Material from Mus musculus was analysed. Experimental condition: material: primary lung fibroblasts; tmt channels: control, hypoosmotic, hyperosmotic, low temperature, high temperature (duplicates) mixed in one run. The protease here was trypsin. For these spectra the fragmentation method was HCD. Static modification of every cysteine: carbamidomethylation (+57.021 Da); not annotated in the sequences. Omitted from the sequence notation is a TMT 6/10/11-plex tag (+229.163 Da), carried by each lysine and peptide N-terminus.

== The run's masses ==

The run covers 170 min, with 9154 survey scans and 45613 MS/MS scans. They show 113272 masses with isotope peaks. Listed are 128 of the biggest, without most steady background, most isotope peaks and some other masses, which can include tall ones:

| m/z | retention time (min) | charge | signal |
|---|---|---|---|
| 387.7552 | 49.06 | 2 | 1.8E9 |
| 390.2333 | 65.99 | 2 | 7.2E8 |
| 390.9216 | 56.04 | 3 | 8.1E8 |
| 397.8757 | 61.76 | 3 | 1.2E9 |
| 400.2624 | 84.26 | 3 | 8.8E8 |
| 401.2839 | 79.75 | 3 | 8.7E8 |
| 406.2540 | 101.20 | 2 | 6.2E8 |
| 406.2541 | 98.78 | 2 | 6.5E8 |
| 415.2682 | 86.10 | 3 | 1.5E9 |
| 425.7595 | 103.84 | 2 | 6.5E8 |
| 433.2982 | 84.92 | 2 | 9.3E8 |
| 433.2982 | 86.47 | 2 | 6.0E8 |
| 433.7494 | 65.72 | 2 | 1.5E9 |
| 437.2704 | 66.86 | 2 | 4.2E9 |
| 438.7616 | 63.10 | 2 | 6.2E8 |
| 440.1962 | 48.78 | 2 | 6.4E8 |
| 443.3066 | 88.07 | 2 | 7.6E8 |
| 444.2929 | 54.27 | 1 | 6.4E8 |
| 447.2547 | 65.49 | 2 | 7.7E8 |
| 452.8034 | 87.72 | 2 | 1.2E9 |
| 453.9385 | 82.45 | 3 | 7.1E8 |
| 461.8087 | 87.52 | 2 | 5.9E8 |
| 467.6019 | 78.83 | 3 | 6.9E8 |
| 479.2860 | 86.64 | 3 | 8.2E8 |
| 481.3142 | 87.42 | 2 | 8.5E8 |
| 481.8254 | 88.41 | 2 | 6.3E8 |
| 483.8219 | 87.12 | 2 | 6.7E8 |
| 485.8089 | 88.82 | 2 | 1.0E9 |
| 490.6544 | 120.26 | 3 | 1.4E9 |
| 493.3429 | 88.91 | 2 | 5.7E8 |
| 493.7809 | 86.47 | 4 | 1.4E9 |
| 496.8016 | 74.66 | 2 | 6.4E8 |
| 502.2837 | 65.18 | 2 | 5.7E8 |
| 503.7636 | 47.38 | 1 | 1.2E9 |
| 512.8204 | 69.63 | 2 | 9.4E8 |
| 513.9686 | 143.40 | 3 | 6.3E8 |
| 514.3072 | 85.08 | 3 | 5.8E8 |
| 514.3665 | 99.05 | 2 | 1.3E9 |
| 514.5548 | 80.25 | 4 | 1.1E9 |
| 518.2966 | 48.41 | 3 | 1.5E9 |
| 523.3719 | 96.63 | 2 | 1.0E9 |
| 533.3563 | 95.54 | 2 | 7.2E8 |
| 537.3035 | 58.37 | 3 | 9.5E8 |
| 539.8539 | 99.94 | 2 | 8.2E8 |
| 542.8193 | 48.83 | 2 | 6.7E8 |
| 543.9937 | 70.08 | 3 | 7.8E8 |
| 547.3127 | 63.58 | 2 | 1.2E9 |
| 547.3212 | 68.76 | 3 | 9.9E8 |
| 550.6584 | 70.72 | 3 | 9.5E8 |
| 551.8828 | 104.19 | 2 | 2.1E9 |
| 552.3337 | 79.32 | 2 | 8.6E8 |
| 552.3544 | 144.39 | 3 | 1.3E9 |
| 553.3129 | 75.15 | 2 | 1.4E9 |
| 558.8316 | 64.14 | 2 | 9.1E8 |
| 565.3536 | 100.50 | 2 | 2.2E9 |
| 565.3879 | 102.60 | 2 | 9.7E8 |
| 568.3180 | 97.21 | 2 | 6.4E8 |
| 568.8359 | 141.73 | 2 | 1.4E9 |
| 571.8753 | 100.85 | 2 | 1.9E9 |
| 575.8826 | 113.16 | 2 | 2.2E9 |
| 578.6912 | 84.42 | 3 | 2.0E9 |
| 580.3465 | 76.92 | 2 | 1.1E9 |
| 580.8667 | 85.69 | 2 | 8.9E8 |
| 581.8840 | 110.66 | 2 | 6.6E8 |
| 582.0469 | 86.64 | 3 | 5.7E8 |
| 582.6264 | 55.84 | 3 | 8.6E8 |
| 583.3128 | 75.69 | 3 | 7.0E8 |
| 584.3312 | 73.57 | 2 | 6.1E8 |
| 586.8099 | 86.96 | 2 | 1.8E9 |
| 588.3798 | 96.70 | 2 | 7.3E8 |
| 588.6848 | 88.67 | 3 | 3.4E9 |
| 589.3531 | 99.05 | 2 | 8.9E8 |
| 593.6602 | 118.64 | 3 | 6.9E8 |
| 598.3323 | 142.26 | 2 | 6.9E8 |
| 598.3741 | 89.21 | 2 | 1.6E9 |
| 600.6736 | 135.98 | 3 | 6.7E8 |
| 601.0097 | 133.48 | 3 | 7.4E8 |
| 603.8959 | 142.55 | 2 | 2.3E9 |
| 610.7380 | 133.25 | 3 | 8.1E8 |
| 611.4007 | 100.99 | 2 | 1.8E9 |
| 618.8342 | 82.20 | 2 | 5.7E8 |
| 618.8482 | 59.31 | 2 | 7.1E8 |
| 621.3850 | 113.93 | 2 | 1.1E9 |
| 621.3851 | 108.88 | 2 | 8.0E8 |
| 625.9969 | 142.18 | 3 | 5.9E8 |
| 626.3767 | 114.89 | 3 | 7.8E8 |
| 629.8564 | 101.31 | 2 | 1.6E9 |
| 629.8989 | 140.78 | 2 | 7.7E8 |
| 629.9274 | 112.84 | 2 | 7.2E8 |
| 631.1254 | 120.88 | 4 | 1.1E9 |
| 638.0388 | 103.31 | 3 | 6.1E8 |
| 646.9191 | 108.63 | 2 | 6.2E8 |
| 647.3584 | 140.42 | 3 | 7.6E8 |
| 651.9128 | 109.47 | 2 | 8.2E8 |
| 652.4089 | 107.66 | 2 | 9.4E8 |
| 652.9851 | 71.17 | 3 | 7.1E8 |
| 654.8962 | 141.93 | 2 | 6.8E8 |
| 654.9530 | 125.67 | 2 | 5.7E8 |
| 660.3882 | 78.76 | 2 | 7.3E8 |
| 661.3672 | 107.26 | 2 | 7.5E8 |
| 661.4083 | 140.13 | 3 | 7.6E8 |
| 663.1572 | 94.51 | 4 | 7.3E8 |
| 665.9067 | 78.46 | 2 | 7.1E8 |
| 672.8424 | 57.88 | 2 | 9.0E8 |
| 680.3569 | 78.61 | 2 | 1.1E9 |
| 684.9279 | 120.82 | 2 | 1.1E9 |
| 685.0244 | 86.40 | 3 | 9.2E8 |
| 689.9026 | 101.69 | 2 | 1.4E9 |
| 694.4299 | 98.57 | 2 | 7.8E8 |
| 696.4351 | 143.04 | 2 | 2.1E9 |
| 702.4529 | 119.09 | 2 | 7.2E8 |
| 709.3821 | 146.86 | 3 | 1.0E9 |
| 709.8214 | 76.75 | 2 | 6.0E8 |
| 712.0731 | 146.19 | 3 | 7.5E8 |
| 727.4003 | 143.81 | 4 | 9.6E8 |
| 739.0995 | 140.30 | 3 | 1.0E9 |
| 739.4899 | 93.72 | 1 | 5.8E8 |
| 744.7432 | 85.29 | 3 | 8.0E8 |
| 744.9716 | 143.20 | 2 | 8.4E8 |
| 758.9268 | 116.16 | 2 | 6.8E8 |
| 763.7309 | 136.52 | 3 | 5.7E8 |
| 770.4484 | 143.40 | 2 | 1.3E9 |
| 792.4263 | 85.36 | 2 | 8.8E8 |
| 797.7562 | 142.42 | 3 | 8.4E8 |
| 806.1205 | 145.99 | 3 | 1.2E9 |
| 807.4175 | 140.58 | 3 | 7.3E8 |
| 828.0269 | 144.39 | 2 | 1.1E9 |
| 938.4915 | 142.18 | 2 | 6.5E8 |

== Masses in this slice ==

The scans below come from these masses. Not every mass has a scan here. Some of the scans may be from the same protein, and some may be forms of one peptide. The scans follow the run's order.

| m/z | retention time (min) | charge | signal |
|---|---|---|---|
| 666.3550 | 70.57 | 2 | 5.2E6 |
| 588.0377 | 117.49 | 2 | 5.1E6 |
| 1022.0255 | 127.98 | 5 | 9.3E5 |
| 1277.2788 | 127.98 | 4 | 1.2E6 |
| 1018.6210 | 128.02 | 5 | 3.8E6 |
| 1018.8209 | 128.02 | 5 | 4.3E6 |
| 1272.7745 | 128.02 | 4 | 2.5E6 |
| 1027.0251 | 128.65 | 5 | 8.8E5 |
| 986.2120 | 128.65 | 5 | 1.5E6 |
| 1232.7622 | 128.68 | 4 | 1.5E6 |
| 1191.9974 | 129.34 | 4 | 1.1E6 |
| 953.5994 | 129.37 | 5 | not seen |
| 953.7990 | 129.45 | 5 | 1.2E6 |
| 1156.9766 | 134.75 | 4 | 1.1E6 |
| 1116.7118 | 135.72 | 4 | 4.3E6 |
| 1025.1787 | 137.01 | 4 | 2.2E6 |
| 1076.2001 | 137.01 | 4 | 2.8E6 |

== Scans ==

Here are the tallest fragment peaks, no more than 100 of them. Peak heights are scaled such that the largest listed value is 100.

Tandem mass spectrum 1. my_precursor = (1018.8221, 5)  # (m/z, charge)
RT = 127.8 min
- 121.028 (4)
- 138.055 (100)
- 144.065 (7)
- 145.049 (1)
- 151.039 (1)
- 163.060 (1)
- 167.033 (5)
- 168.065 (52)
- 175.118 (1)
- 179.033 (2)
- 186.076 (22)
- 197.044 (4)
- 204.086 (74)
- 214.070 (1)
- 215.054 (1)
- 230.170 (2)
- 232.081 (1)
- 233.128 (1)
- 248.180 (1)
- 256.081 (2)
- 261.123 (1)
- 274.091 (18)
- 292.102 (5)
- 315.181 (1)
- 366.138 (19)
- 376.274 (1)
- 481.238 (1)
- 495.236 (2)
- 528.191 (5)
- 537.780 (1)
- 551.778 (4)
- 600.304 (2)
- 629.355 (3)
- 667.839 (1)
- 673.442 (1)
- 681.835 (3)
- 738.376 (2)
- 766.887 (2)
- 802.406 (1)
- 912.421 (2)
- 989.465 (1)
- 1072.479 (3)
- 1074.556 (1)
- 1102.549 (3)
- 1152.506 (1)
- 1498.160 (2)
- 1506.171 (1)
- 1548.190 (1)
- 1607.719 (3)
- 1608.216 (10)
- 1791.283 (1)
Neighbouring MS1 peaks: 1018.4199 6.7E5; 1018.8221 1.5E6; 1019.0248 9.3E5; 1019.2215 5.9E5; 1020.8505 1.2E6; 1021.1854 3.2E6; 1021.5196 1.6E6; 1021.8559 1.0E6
Peak labels:
138.055: HexNAc fragment
144.065: HexNAc fragment
168.065: HexNAc-2H2O
175.118: y1
186.076: HexNAc-H2O
204.086: HexNAc
230.170: cleaved tag
233.128: internal PY-CO
261.123: internal PY
315.181: b4++
366.138: HexHexNAc
495.236: b7++
528.191: Hex2HexNAc
551.778: b8++
600.304: b9++
629.355: b4
681.835: b10++
738.376: b11++
766.887: b12++
802.406: b13++
989.465: b7
1074.556: a8
1102.549: b8
1506.171: Y0++
1607.719: Y1++
1608.216: Y1++ M+1
Sequence: GRADECALPYLGATCYCDLFCNR with an N-glycan of about 2077 Da, composition not settled, taking the precursor as the M+2 isotope peak
Confidence: 0.90
Protein: Tubulointerstitial nephritis antigen-like (Tinagl1, Q99JR5)

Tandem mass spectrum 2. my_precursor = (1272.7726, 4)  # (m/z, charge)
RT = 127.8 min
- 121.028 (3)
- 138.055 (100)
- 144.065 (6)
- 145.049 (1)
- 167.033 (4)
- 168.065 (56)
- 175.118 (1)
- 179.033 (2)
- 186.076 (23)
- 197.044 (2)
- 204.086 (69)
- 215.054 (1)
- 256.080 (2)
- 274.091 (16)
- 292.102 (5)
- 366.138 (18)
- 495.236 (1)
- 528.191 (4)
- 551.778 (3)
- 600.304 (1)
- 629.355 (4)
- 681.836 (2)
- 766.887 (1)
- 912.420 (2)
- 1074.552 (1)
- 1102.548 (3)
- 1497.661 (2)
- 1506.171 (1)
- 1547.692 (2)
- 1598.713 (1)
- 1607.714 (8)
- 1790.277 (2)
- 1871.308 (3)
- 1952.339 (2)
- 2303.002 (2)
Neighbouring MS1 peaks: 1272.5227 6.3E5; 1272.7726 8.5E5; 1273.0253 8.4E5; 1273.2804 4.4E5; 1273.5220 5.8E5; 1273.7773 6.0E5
Peak labels:
138.055: HexNAc fragment
144.065: HexNAc fragment
168.065: HexNAc-2H2O
175.118: y1
186.076: HexNAc-H2O
204.086: HexNAc
274.091: NeuAc-H2O
292.102: NeuAc
366.138: HexHexNAc
495.236: b7++
528.191: Hex2HexNAc
551.778: b8++
600.304: b9++
629.355: b4
681.836: b10++
766.887: b12++
1074.552: a8
1102.548: b8
1506.171: Y0++
1607.714: Y1++
1790.277: Y3++
1871.308: Y4++
1952.339: Y5++
2303.002: b18
Sequence: GRADECALPYLGATCYCDLFCN(HexNAc4Hex6NeuAc1)R at M+1
Confidence: 0.90
Protein: Tubulointerstitial nephritis antigen-like (Tinagl1, Q99JR5)

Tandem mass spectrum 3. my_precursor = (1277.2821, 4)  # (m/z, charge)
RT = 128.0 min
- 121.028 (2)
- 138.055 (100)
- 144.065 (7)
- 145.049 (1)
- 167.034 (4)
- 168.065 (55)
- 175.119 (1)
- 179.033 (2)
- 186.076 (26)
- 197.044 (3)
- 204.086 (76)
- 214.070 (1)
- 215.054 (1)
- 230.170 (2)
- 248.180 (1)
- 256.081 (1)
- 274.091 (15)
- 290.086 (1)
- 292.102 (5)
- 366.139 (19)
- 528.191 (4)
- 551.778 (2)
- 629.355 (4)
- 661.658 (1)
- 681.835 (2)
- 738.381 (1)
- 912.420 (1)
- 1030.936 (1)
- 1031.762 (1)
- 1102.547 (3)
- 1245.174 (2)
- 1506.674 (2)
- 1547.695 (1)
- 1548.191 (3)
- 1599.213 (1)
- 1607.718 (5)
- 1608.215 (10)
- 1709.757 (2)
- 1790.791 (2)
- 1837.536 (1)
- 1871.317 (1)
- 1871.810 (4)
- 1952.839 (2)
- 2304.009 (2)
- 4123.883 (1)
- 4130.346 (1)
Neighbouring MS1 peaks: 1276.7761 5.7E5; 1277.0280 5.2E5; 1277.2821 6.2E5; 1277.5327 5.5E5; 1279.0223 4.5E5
Peak labels:
138.055: HexNAc fragment
144.065: HexNAc fragment
168.065: HexNAc-2H2O
175.119: y1
186.076: HexNAc-H2O
204.086: HexNAc
230.170: cleaved tag
366.139: HexHexNAc
528.191: Hex2HexNAc
551.778: b8++
629.355: b4
681.835: b10++
738.381: b11++
1102.547: b8
1607.718: Y1++
1608.215: Y1++ M+1
1871.317: Y4++
1871.810: Y4++ M+1
Sequence: GRADECALPYLGATCYCDLFCNR plus an N-glycan near 2093 Da; its composition is open, taking the precursor as the M+2 isotope peak
Confidence: 0.90
Protein: Tubulointerstitial nephritis antigen-like (Tinagl1, Q99JR5)

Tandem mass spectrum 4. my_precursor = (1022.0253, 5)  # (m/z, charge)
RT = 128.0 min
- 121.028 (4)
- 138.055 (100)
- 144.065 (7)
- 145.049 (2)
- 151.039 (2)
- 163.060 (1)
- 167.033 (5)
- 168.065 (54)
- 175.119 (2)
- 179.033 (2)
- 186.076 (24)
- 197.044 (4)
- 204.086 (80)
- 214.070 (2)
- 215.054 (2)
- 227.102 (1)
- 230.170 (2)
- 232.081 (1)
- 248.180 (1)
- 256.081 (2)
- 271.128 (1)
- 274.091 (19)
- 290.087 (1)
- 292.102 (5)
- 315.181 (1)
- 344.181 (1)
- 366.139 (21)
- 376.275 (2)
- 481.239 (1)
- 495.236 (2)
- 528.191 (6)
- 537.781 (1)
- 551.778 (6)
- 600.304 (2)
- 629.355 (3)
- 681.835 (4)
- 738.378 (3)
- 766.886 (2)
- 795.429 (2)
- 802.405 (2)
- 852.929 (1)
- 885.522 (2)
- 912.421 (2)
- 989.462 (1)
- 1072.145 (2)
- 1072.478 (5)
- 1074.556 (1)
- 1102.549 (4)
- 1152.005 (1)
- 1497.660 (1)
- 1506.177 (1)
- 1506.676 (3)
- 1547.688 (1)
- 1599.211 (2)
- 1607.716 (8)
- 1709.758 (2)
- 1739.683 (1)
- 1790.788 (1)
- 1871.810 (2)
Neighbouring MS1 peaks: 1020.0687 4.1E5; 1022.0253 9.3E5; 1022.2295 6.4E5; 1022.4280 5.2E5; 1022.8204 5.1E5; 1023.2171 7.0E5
Peak labels:
138.055: HexNAc fragment
144.065: HexNAc fragment
168.065: HexNAc-2H2O
175.119: y1
186.076: HexNAc-H2O
204.086: HexNAc
230.170: cleaved tag
315.181: b4++
366.139: HexHexNAc
495.236: b7++
528.191: Hex2HexNAc
551.778: b8++
600.304: b9++
629.355: b4
681.835: b10++
738.378: b11++
766.886: b12++
802.405: b13++
852.929: b14++
989.462: b7
1072.145: Y1+++
1072.478: Y1+++ M+1
1074.556: a8
1102.549: b8
1152.005: b18++
1506.177: Y0++
1506.676: Y0++ M+1
1607.716: Y1++
Sequence: GRADECALPYLGATCYCDLFCNR, glycosylated (about 2093 Da of glycan, composition uncertain), taking the precursor as the M+2 isotope peak
Confidence: 0.90
Protein: Tubulointerstitial nephritis antigen-like (Tinagl1, Q99JR5)

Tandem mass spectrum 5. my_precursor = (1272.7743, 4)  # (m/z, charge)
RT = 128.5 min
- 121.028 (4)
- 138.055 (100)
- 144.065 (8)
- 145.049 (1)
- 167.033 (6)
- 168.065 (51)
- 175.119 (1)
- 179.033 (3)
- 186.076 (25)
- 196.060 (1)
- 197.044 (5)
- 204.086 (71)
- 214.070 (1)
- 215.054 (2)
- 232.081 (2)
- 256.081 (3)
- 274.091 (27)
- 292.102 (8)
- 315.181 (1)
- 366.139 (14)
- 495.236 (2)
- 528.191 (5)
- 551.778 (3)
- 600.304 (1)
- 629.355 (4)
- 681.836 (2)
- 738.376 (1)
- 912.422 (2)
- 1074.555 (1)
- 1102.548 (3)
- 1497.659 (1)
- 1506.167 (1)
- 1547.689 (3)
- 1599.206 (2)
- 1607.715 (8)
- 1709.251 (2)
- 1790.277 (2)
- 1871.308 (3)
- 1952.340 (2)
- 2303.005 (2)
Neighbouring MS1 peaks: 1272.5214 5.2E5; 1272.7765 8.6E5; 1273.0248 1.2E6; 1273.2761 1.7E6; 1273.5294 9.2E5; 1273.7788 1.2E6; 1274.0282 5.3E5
Peak labels:
138.055: HexNAc fragment
144.065: HexNAc fragment
168.065: HexNAc-2H2O
175.119: y1
186.076: HexNAc-H2O
204.086: HexNAc
274.091: NeuAc-H2O
292.102: NeuAc
315.181: b4++
366.139: HexHexNAc
495.236: b7++
528.191: Hex2HexNAc
551.778: b8++
600.304: b9++
629.355: b4
681.836: b10++
738.376: b11++
1074.555: a8
1102.548: b8
1506.167: Y0++
1607.715: Y1++
1709.251: Y2++
1790.277: Y3++
1871.308: Y4++
1952.340: Y5++
2303.005: b18
Sequence: GRADECALPYLGATCYCDLFCN(HexNAc4Hex6NeuAc1)R at M+1
Confidence: 0.90
Protein: Tubulointerstitial nephritis antigen-like (Tinagl1, Q99JR5)

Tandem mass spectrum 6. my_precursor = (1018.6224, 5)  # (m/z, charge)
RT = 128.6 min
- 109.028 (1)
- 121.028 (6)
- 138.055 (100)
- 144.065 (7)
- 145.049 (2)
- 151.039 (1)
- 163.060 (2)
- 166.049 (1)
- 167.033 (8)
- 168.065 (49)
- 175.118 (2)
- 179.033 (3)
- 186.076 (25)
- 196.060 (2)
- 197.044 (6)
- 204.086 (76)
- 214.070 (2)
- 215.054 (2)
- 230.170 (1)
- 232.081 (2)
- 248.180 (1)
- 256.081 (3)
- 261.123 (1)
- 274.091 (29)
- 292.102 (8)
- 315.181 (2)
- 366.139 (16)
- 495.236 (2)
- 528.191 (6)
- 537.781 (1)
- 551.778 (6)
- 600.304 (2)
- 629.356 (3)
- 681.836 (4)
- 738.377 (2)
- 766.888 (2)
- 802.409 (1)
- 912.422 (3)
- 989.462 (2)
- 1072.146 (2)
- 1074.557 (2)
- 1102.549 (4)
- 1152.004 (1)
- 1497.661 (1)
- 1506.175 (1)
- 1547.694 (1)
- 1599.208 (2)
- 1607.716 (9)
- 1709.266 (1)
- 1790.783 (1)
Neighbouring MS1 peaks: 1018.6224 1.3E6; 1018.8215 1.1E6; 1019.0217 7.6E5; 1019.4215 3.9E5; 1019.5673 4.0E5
Peak labels:
138.055: HexNAc fragment
144.065: HexNAc fragment
168.065: HexNAc-2H2O
175.118: y1
186.076: HexNAc-H2O
204.086: HexNAc
230.170: cleaved tag
261.123: internal PY
274.091: NeuAc-H2O
292.102: NeuAc
315.181: b4++
366.139: HexHexNAc
495.236: b7++
528.191: Hex2HexNAc
551.778: b8++
600.304: b9++
629.356: b4
681.836: b10++
738.377: b11++
766.888: b12++
802.409: b13++
989.462: b7
1072.146: Y1+++
1074.557: a8
1102.549: b8
1152.004: b18++
1506.175: Y0++
1607.716: Y1++
1709.266: Y2++
Sequence: GRADECALPYLGATCYCDLFCN(HexNAc4Hex6NeuAc1)R at M+2
Confidence: 0.90
Protein: Tubulointerstitial nephritis antigen-like (Tinagl1, Q99JR5)

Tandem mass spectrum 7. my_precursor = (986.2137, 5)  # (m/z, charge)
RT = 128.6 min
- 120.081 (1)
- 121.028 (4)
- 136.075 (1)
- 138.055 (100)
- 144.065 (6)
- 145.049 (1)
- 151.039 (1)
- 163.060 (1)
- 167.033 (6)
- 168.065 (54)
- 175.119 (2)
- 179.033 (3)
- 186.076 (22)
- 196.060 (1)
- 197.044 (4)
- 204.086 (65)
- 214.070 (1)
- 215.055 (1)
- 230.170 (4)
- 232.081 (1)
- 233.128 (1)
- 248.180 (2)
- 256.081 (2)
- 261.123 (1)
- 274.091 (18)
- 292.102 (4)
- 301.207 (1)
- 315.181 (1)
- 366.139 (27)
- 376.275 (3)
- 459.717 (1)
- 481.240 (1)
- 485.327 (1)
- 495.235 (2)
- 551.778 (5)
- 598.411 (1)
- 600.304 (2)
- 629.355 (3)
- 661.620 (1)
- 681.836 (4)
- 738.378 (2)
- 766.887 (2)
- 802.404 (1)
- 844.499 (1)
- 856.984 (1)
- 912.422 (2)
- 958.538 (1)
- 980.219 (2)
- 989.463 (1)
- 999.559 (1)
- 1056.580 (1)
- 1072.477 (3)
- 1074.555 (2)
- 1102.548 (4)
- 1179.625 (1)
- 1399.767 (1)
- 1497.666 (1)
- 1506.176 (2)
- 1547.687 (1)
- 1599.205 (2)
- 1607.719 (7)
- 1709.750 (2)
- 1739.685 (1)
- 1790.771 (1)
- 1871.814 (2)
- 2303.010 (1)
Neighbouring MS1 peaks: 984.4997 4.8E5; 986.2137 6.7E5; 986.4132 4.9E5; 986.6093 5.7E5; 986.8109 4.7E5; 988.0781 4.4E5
Peak labels:
120.081: Imm-F
136.075: Imm-Y
138.055: HexNAc fragment
144.065: HexNAc fragment
168.065: HexNAc-2H2O
175.119: y1
186.076: HexNAc-H2O
204.086: HexNAc
230.170: cleaved tag
233.128: internal PY-CO
261.123: internal PY
274.091: NeuAc-H2O
292.102: NeuAc
315.181: b4++
366.139: HexHexNAc
459.717: b6++
495.235: b7++
551.778: b8++
600.304: b9++
629.355: b4
681.836: b10++
738.378: b11++
766.887: b12++
802.404: b13++
989.463: b7
1074.555: a8
1102.548: b8
1506.176: Y0++
1607.719: Y1++
2303.010: b18
Sequence: GRADECALPYLGATCYCDLFCN(HexNAc4Hex5NeuAc1)R at M+2
Confidence: 0.90
Protein: Tubulointerstitial nephritis antigen-like (Tinagl1, Q99JR5)

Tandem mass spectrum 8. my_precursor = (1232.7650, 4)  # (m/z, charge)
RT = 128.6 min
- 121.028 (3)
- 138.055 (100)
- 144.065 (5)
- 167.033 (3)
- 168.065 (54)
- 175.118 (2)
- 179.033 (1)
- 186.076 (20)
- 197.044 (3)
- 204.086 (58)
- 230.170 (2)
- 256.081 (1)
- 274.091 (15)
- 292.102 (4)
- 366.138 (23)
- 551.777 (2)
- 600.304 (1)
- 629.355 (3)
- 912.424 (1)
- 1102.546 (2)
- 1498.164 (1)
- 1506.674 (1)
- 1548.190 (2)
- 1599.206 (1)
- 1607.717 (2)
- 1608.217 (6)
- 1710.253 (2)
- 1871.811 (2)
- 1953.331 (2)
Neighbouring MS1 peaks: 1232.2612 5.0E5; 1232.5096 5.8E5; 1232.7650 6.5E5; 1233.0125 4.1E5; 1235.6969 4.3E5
Peak labels: none
Sequence: none found

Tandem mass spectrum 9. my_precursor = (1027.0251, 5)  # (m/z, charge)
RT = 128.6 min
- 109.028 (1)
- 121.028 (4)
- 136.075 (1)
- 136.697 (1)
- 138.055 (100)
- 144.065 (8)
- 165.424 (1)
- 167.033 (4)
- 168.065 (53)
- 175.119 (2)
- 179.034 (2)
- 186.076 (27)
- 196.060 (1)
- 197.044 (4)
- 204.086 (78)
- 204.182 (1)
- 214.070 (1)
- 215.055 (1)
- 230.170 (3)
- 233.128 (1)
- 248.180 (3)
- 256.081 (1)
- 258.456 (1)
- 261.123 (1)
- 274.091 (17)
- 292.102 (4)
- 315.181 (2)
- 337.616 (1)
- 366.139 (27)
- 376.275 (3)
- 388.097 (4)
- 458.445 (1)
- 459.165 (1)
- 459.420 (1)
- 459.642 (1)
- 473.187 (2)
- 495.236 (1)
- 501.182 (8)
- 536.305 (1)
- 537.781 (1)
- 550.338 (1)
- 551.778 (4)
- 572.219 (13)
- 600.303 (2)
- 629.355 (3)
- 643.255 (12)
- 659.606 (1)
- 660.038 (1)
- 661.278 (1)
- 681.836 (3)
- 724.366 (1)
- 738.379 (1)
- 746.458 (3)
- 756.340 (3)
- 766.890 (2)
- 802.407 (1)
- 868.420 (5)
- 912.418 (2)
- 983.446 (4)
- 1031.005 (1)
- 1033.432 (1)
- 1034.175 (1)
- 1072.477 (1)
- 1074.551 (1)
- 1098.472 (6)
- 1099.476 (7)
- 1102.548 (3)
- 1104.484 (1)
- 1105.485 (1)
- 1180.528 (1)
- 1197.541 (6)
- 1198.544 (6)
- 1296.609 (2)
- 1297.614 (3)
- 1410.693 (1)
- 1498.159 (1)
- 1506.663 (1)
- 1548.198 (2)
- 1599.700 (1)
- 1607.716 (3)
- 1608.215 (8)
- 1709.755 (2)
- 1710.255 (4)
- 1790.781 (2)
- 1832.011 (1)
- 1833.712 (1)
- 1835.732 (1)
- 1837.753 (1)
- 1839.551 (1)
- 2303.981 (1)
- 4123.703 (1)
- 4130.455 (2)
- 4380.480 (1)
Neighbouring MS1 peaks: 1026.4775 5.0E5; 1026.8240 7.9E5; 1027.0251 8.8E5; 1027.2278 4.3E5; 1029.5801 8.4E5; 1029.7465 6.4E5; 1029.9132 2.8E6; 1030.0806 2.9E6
Peak labels: none
Sequence: no reliable match

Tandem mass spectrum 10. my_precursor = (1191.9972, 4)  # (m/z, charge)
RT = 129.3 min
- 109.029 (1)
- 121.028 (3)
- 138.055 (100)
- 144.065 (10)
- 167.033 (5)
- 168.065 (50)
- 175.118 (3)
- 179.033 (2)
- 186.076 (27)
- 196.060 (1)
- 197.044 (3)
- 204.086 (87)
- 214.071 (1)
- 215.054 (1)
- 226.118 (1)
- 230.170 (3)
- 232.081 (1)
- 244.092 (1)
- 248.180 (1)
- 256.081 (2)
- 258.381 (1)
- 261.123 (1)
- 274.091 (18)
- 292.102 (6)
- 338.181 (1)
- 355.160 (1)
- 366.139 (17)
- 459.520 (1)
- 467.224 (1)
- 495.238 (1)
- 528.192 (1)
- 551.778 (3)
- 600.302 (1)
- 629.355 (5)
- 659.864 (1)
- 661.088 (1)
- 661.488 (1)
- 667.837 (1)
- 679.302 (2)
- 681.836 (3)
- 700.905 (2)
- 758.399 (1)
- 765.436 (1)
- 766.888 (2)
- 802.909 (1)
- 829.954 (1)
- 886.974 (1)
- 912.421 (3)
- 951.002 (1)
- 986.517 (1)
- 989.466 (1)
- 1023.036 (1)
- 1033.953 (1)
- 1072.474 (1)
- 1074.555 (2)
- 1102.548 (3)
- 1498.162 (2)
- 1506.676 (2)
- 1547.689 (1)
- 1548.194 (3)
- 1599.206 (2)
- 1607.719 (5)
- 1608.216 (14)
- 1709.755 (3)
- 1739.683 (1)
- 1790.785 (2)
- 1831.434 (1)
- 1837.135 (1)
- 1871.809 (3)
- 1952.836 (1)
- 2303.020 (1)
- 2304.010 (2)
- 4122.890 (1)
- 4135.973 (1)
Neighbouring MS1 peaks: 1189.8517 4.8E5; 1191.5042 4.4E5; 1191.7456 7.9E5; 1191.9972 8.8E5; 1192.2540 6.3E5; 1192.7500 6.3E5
Peak labels: none
Sequence: no reliable match

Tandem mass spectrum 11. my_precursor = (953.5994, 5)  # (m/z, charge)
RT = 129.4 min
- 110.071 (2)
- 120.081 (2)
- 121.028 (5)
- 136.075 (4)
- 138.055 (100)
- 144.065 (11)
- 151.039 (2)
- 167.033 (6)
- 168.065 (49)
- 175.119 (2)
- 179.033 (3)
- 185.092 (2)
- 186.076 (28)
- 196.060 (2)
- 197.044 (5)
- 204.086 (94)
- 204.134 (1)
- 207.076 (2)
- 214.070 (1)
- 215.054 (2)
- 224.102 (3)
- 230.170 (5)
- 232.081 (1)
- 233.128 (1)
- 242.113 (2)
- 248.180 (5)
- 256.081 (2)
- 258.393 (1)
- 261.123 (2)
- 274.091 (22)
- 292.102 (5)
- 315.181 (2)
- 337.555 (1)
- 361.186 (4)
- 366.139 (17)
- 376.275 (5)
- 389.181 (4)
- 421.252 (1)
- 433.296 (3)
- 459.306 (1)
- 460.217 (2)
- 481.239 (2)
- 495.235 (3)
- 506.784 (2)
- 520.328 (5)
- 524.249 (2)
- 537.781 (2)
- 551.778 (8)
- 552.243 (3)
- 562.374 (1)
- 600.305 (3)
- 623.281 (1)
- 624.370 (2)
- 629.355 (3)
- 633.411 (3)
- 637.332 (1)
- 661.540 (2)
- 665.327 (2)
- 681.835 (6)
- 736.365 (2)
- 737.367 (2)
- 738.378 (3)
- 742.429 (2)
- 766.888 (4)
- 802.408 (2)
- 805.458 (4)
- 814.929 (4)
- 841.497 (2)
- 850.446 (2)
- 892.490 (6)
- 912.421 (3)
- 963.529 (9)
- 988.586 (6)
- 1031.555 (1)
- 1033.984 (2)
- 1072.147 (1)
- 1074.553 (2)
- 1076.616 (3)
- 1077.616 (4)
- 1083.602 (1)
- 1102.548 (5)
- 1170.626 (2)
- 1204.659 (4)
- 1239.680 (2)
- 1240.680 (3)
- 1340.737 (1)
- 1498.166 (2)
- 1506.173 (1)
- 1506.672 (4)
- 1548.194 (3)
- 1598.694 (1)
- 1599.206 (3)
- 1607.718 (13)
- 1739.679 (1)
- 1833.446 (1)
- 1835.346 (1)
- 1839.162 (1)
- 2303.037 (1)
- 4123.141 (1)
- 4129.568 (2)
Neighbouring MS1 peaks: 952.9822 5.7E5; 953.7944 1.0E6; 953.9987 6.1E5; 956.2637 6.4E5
Peak labels:
120.081: Imm-F
136.075: Imm-Y
138.055: HexNAc fragment
144.065: HexNAc fragment
168.065: HexNAc-2H2O
175.119: y1
186.076: HexNAc-H2O
204.086: HexNAc
230.170: cleaved tag
233.128: internal PY-CO
261.123: internal PY
274.091: NeuAc-H2O
292.102: NeuAc
315.181: b4++
366.139: HexHexNAc
495.235: b7++
551.778: b8++
600.305: b9++
629.355: b4
681.835: b10++
738.378: b11++
766.888: b12++
802.408: b13++
1072.147: Y1+++
1074.553: a8
1102.548: b8
1506.173: Y0++
1506.672: Y0++ M+1
1607.718: Y1++
Sequence: GRADECALPYLGATCYCDLFCN(HexNAc4Hex4NeuAc1)R at M+1
Confidence: 0.90
Protein: Tubulointerstitial nephritis antigen-like (Tinagl1, Q99JR5)

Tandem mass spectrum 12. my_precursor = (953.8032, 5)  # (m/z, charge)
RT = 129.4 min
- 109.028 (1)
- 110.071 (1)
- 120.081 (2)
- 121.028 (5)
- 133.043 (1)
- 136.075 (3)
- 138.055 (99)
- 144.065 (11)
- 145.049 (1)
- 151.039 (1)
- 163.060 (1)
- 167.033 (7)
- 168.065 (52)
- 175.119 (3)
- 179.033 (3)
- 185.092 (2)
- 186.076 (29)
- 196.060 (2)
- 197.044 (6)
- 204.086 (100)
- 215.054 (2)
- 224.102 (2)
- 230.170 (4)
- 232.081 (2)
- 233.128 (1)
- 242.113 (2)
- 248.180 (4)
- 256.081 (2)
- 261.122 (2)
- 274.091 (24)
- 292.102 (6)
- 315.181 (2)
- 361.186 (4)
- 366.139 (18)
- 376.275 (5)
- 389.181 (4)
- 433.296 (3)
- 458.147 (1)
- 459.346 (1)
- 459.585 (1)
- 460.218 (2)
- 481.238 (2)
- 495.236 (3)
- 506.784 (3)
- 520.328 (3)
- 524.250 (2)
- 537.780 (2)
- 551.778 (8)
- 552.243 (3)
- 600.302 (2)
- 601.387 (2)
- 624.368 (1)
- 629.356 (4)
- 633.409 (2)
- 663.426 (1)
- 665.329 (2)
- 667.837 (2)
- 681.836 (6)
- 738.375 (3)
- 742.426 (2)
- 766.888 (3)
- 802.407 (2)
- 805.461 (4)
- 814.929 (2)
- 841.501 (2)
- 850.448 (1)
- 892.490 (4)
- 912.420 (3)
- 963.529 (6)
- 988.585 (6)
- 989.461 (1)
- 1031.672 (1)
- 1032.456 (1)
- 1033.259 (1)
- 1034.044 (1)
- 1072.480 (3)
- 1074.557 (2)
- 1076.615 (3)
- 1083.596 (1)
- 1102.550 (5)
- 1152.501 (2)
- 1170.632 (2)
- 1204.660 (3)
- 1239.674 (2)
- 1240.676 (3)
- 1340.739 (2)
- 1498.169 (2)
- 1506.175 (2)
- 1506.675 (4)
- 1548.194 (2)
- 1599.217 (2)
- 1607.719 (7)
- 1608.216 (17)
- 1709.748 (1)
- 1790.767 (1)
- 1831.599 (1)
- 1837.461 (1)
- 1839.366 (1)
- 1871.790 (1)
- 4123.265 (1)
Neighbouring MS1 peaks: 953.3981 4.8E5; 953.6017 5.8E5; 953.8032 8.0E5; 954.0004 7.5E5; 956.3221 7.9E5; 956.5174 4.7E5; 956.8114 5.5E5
Peak labels:
120.081: Imm-F
133.043: Imm-C(cam)
136.075: Imm-Y
138.055: HexNAc fragment
144.065: HexNAc fragment
168.065: HexNAc-2H2O
175.119: y1
186.076: HexNAc-H2O
204.086: HexNAc
230.170: cleaved tag
233.128: internal PY-CO
261.122: internal PY
274.091: NeuAc-H2O
292.102: NeuAc
315.181: b4++
366.139: HexHexNAc
495.236: b7++
551.778: b8++
600.302: b9++
629.356: b4
681.836: b10++
738.375: b11++
766.888: b12++
802.407: b13++
989.461: b7
1074.557: a8
1102.550: b8
1506.175: Y0++
1506.675: Y0++ M+1
1607.719: Y1++
1608.216: Y1++ M+1
Sequence: GRADECALPYLGATCYCDLFCN(HexNAc4Hex4NeuAc1)R at M+2
Confidence: 0.90
Protein: Tubulointerstitial nephritis antigen-like (Tinagl1, Q99JR5)

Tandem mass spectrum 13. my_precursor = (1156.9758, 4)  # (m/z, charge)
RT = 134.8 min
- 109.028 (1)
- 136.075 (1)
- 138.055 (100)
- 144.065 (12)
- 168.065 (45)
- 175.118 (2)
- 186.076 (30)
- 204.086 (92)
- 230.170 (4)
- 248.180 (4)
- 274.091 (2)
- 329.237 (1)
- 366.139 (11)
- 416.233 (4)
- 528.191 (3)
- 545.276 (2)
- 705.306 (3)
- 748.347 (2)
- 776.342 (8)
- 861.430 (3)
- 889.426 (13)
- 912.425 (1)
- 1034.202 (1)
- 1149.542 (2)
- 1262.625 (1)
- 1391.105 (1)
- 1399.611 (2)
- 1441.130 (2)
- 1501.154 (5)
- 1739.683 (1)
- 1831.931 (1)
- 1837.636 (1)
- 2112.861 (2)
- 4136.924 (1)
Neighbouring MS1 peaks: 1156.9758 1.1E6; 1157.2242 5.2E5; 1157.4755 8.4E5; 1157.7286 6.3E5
Peak labels:
136.075: Imm-Y
138.055: HexNAc fragment
144.065: HexNAc fragment
168.065: HexNAc-2H2O
175.118: y1
186.076: HexNAc-H2O
204.086: HexNAc
230.170: cleaved tag
366.139: HexHexNAc
416.233: b2
528.191: Hex2HexNAc
545.276: b3
705.306: b4
748.347: a5
776.342: b5
861.430: a6
889.426: b6
1149.542: b8
1262.625: b9
1399.611: Y0++
1501.154: Y1++
Sequence: ADECALPYLGATCYCDLFCN(HexNAc5Hex5)R at M+1
Confidence: 0.90
Protein: Tubulointerstitial nephritis antigen-like (Tinagl1, Q99JR5)

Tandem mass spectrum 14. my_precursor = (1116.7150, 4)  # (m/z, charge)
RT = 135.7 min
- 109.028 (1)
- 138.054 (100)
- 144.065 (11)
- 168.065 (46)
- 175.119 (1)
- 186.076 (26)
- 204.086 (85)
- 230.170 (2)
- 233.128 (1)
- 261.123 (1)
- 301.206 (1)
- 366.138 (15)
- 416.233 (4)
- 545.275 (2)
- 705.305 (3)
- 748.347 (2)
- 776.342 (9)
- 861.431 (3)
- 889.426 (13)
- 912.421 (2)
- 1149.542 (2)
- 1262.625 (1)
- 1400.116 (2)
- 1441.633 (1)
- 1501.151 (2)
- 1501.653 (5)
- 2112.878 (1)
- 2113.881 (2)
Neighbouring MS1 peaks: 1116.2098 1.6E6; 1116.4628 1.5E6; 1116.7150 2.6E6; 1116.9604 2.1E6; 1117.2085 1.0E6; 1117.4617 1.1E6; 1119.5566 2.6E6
Peak labels: none
Sequence: none found

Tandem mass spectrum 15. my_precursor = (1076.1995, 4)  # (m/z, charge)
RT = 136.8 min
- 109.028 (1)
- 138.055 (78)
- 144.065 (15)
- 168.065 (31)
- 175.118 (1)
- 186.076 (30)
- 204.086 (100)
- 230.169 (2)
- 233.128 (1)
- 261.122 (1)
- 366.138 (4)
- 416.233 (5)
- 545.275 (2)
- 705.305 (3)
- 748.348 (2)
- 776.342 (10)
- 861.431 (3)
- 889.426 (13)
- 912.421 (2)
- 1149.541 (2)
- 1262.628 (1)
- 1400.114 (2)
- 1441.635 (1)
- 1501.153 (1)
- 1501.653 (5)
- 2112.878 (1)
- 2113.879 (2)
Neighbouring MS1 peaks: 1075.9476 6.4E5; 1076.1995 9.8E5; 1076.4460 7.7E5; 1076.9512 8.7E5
Peak labels: none
Sequence: unassigned

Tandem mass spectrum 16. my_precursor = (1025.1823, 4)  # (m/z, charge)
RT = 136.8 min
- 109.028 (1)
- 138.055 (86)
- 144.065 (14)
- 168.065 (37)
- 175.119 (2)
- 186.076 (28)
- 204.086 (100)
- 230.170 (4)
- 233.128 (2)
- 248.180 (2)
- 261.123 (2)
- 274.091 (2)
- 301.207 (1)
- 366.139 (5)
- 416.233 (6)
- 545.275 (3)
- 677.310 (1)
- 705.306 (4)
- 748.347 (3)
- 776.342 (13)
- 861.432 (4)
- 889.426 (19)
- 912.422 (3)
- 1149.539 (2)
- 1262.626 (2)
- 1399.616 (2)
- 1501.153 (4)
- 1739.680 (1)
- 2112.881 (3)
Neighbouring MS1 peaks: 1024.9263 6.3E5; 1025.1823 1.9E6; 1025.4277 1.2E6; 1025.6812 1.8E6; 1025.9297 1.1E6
Peak labels:
138.055: HexNAc fragment
144.065: HexNAc fragment
168.065: HexNAc-2H2O
175.119: y1
186.076: HexNAc-H2O
204.086: HexNAc
230.170: cleaved tag
233.128: internal PY-CO
261.123: internal PY
301.207: b1
366.139: HexHexNAc
416.233: b2
545.275: b3
677.310: a4
705.306: b4
748.347: a5
776.342: b5
861.432: a6
889.426: b6
1149.539: b8
1262.626: b9
1399.616: Y0++
1501.153: Y1++
Sequence: ADECALPYLGATCYCDLFCN(HexNAc4Hex3)R at M+1
Confidence: 0.90
Protein: Tubulointerstitial nephritis antigen-like (Tinagl1, Q99JR5)

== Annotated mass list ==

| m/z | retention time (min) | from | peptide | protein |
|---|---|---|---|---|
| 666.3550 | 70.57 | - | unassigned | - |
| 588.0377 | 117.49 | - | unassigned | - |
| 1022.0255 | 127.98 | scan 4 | GRADECALPYLGATCYCDLFCNR, glycosylated (about 2093 Da of glycan, composition uncertain), taking the precursor as the M+2 isotope peak | Tinagl1 |
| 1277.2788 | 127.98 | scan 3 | GRADECALPYLGATCYCDLFCNR carrying about 2093 Da of N-glycan of unsettled composition, taking the precursor as the M+2 isotope peak | Tinagl1 |
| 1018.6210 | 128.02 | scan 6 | GRADECALPYLGATCYCDLFCN(HexNAc4Hex6NeuAc1)R at M+2 | Tinagl1 |
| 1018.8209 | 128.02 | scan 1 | GRADECALPYLGATCYCDLFCNR carrying about 2077 Da of N-glycan of unsettled composition, taking the precursor as the M+2 isotope peak | Tinagl1 |
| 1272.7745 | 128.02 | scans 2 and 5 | GRADECALPYLGATCYCDLFCN(HexNAc4Hex6NeuAc1)R at M+1 | Tinagl1 |
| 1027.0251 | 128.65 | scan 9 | unassigned | - |
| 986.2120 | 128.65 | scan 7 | GRADECALPYLGATCYCDLFCN(HexNAc4Hex5NeuAc1)R at M+2 | Tinagl1 |
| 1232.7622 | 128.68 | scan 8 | unassigned | - |
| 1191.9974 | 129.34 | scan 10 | unassigned | - |
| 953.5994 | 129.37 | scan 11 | GRADECALPYLGATCYCDLFCN(HexNAc4Hex4NeuAc1)R at M+1 | Tinagl1 |
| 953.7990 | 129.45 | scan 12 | GRADECALPYLGATCYCDLFCN(HexNAc4Hex4NeuAc1)R at M+2 | Tinagl1 |
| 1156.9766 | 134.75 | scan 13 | ADECALPYLGATCYCDLFCN(HexNAc5Hex5)R at M+1 | Tinagl1 |
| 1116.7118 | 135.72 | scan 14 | unassigned | - |
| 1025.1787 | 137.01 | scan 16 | ADECALPYLGATCYCDLFCN(HexNAc4Hex3)R at M+1 | Tinagl1 |
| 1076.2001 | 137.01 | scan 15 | unassigned | - |

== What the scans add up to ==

- Scans 1, 2, 3, 4, 5, 6, 7, 11, 12, 13 and 16: 2 peptides of Tubulointerstitial nephritis antigen-like (Tinagl1, Q99JR5). These scans cover residues 56-78 of its 466 residues.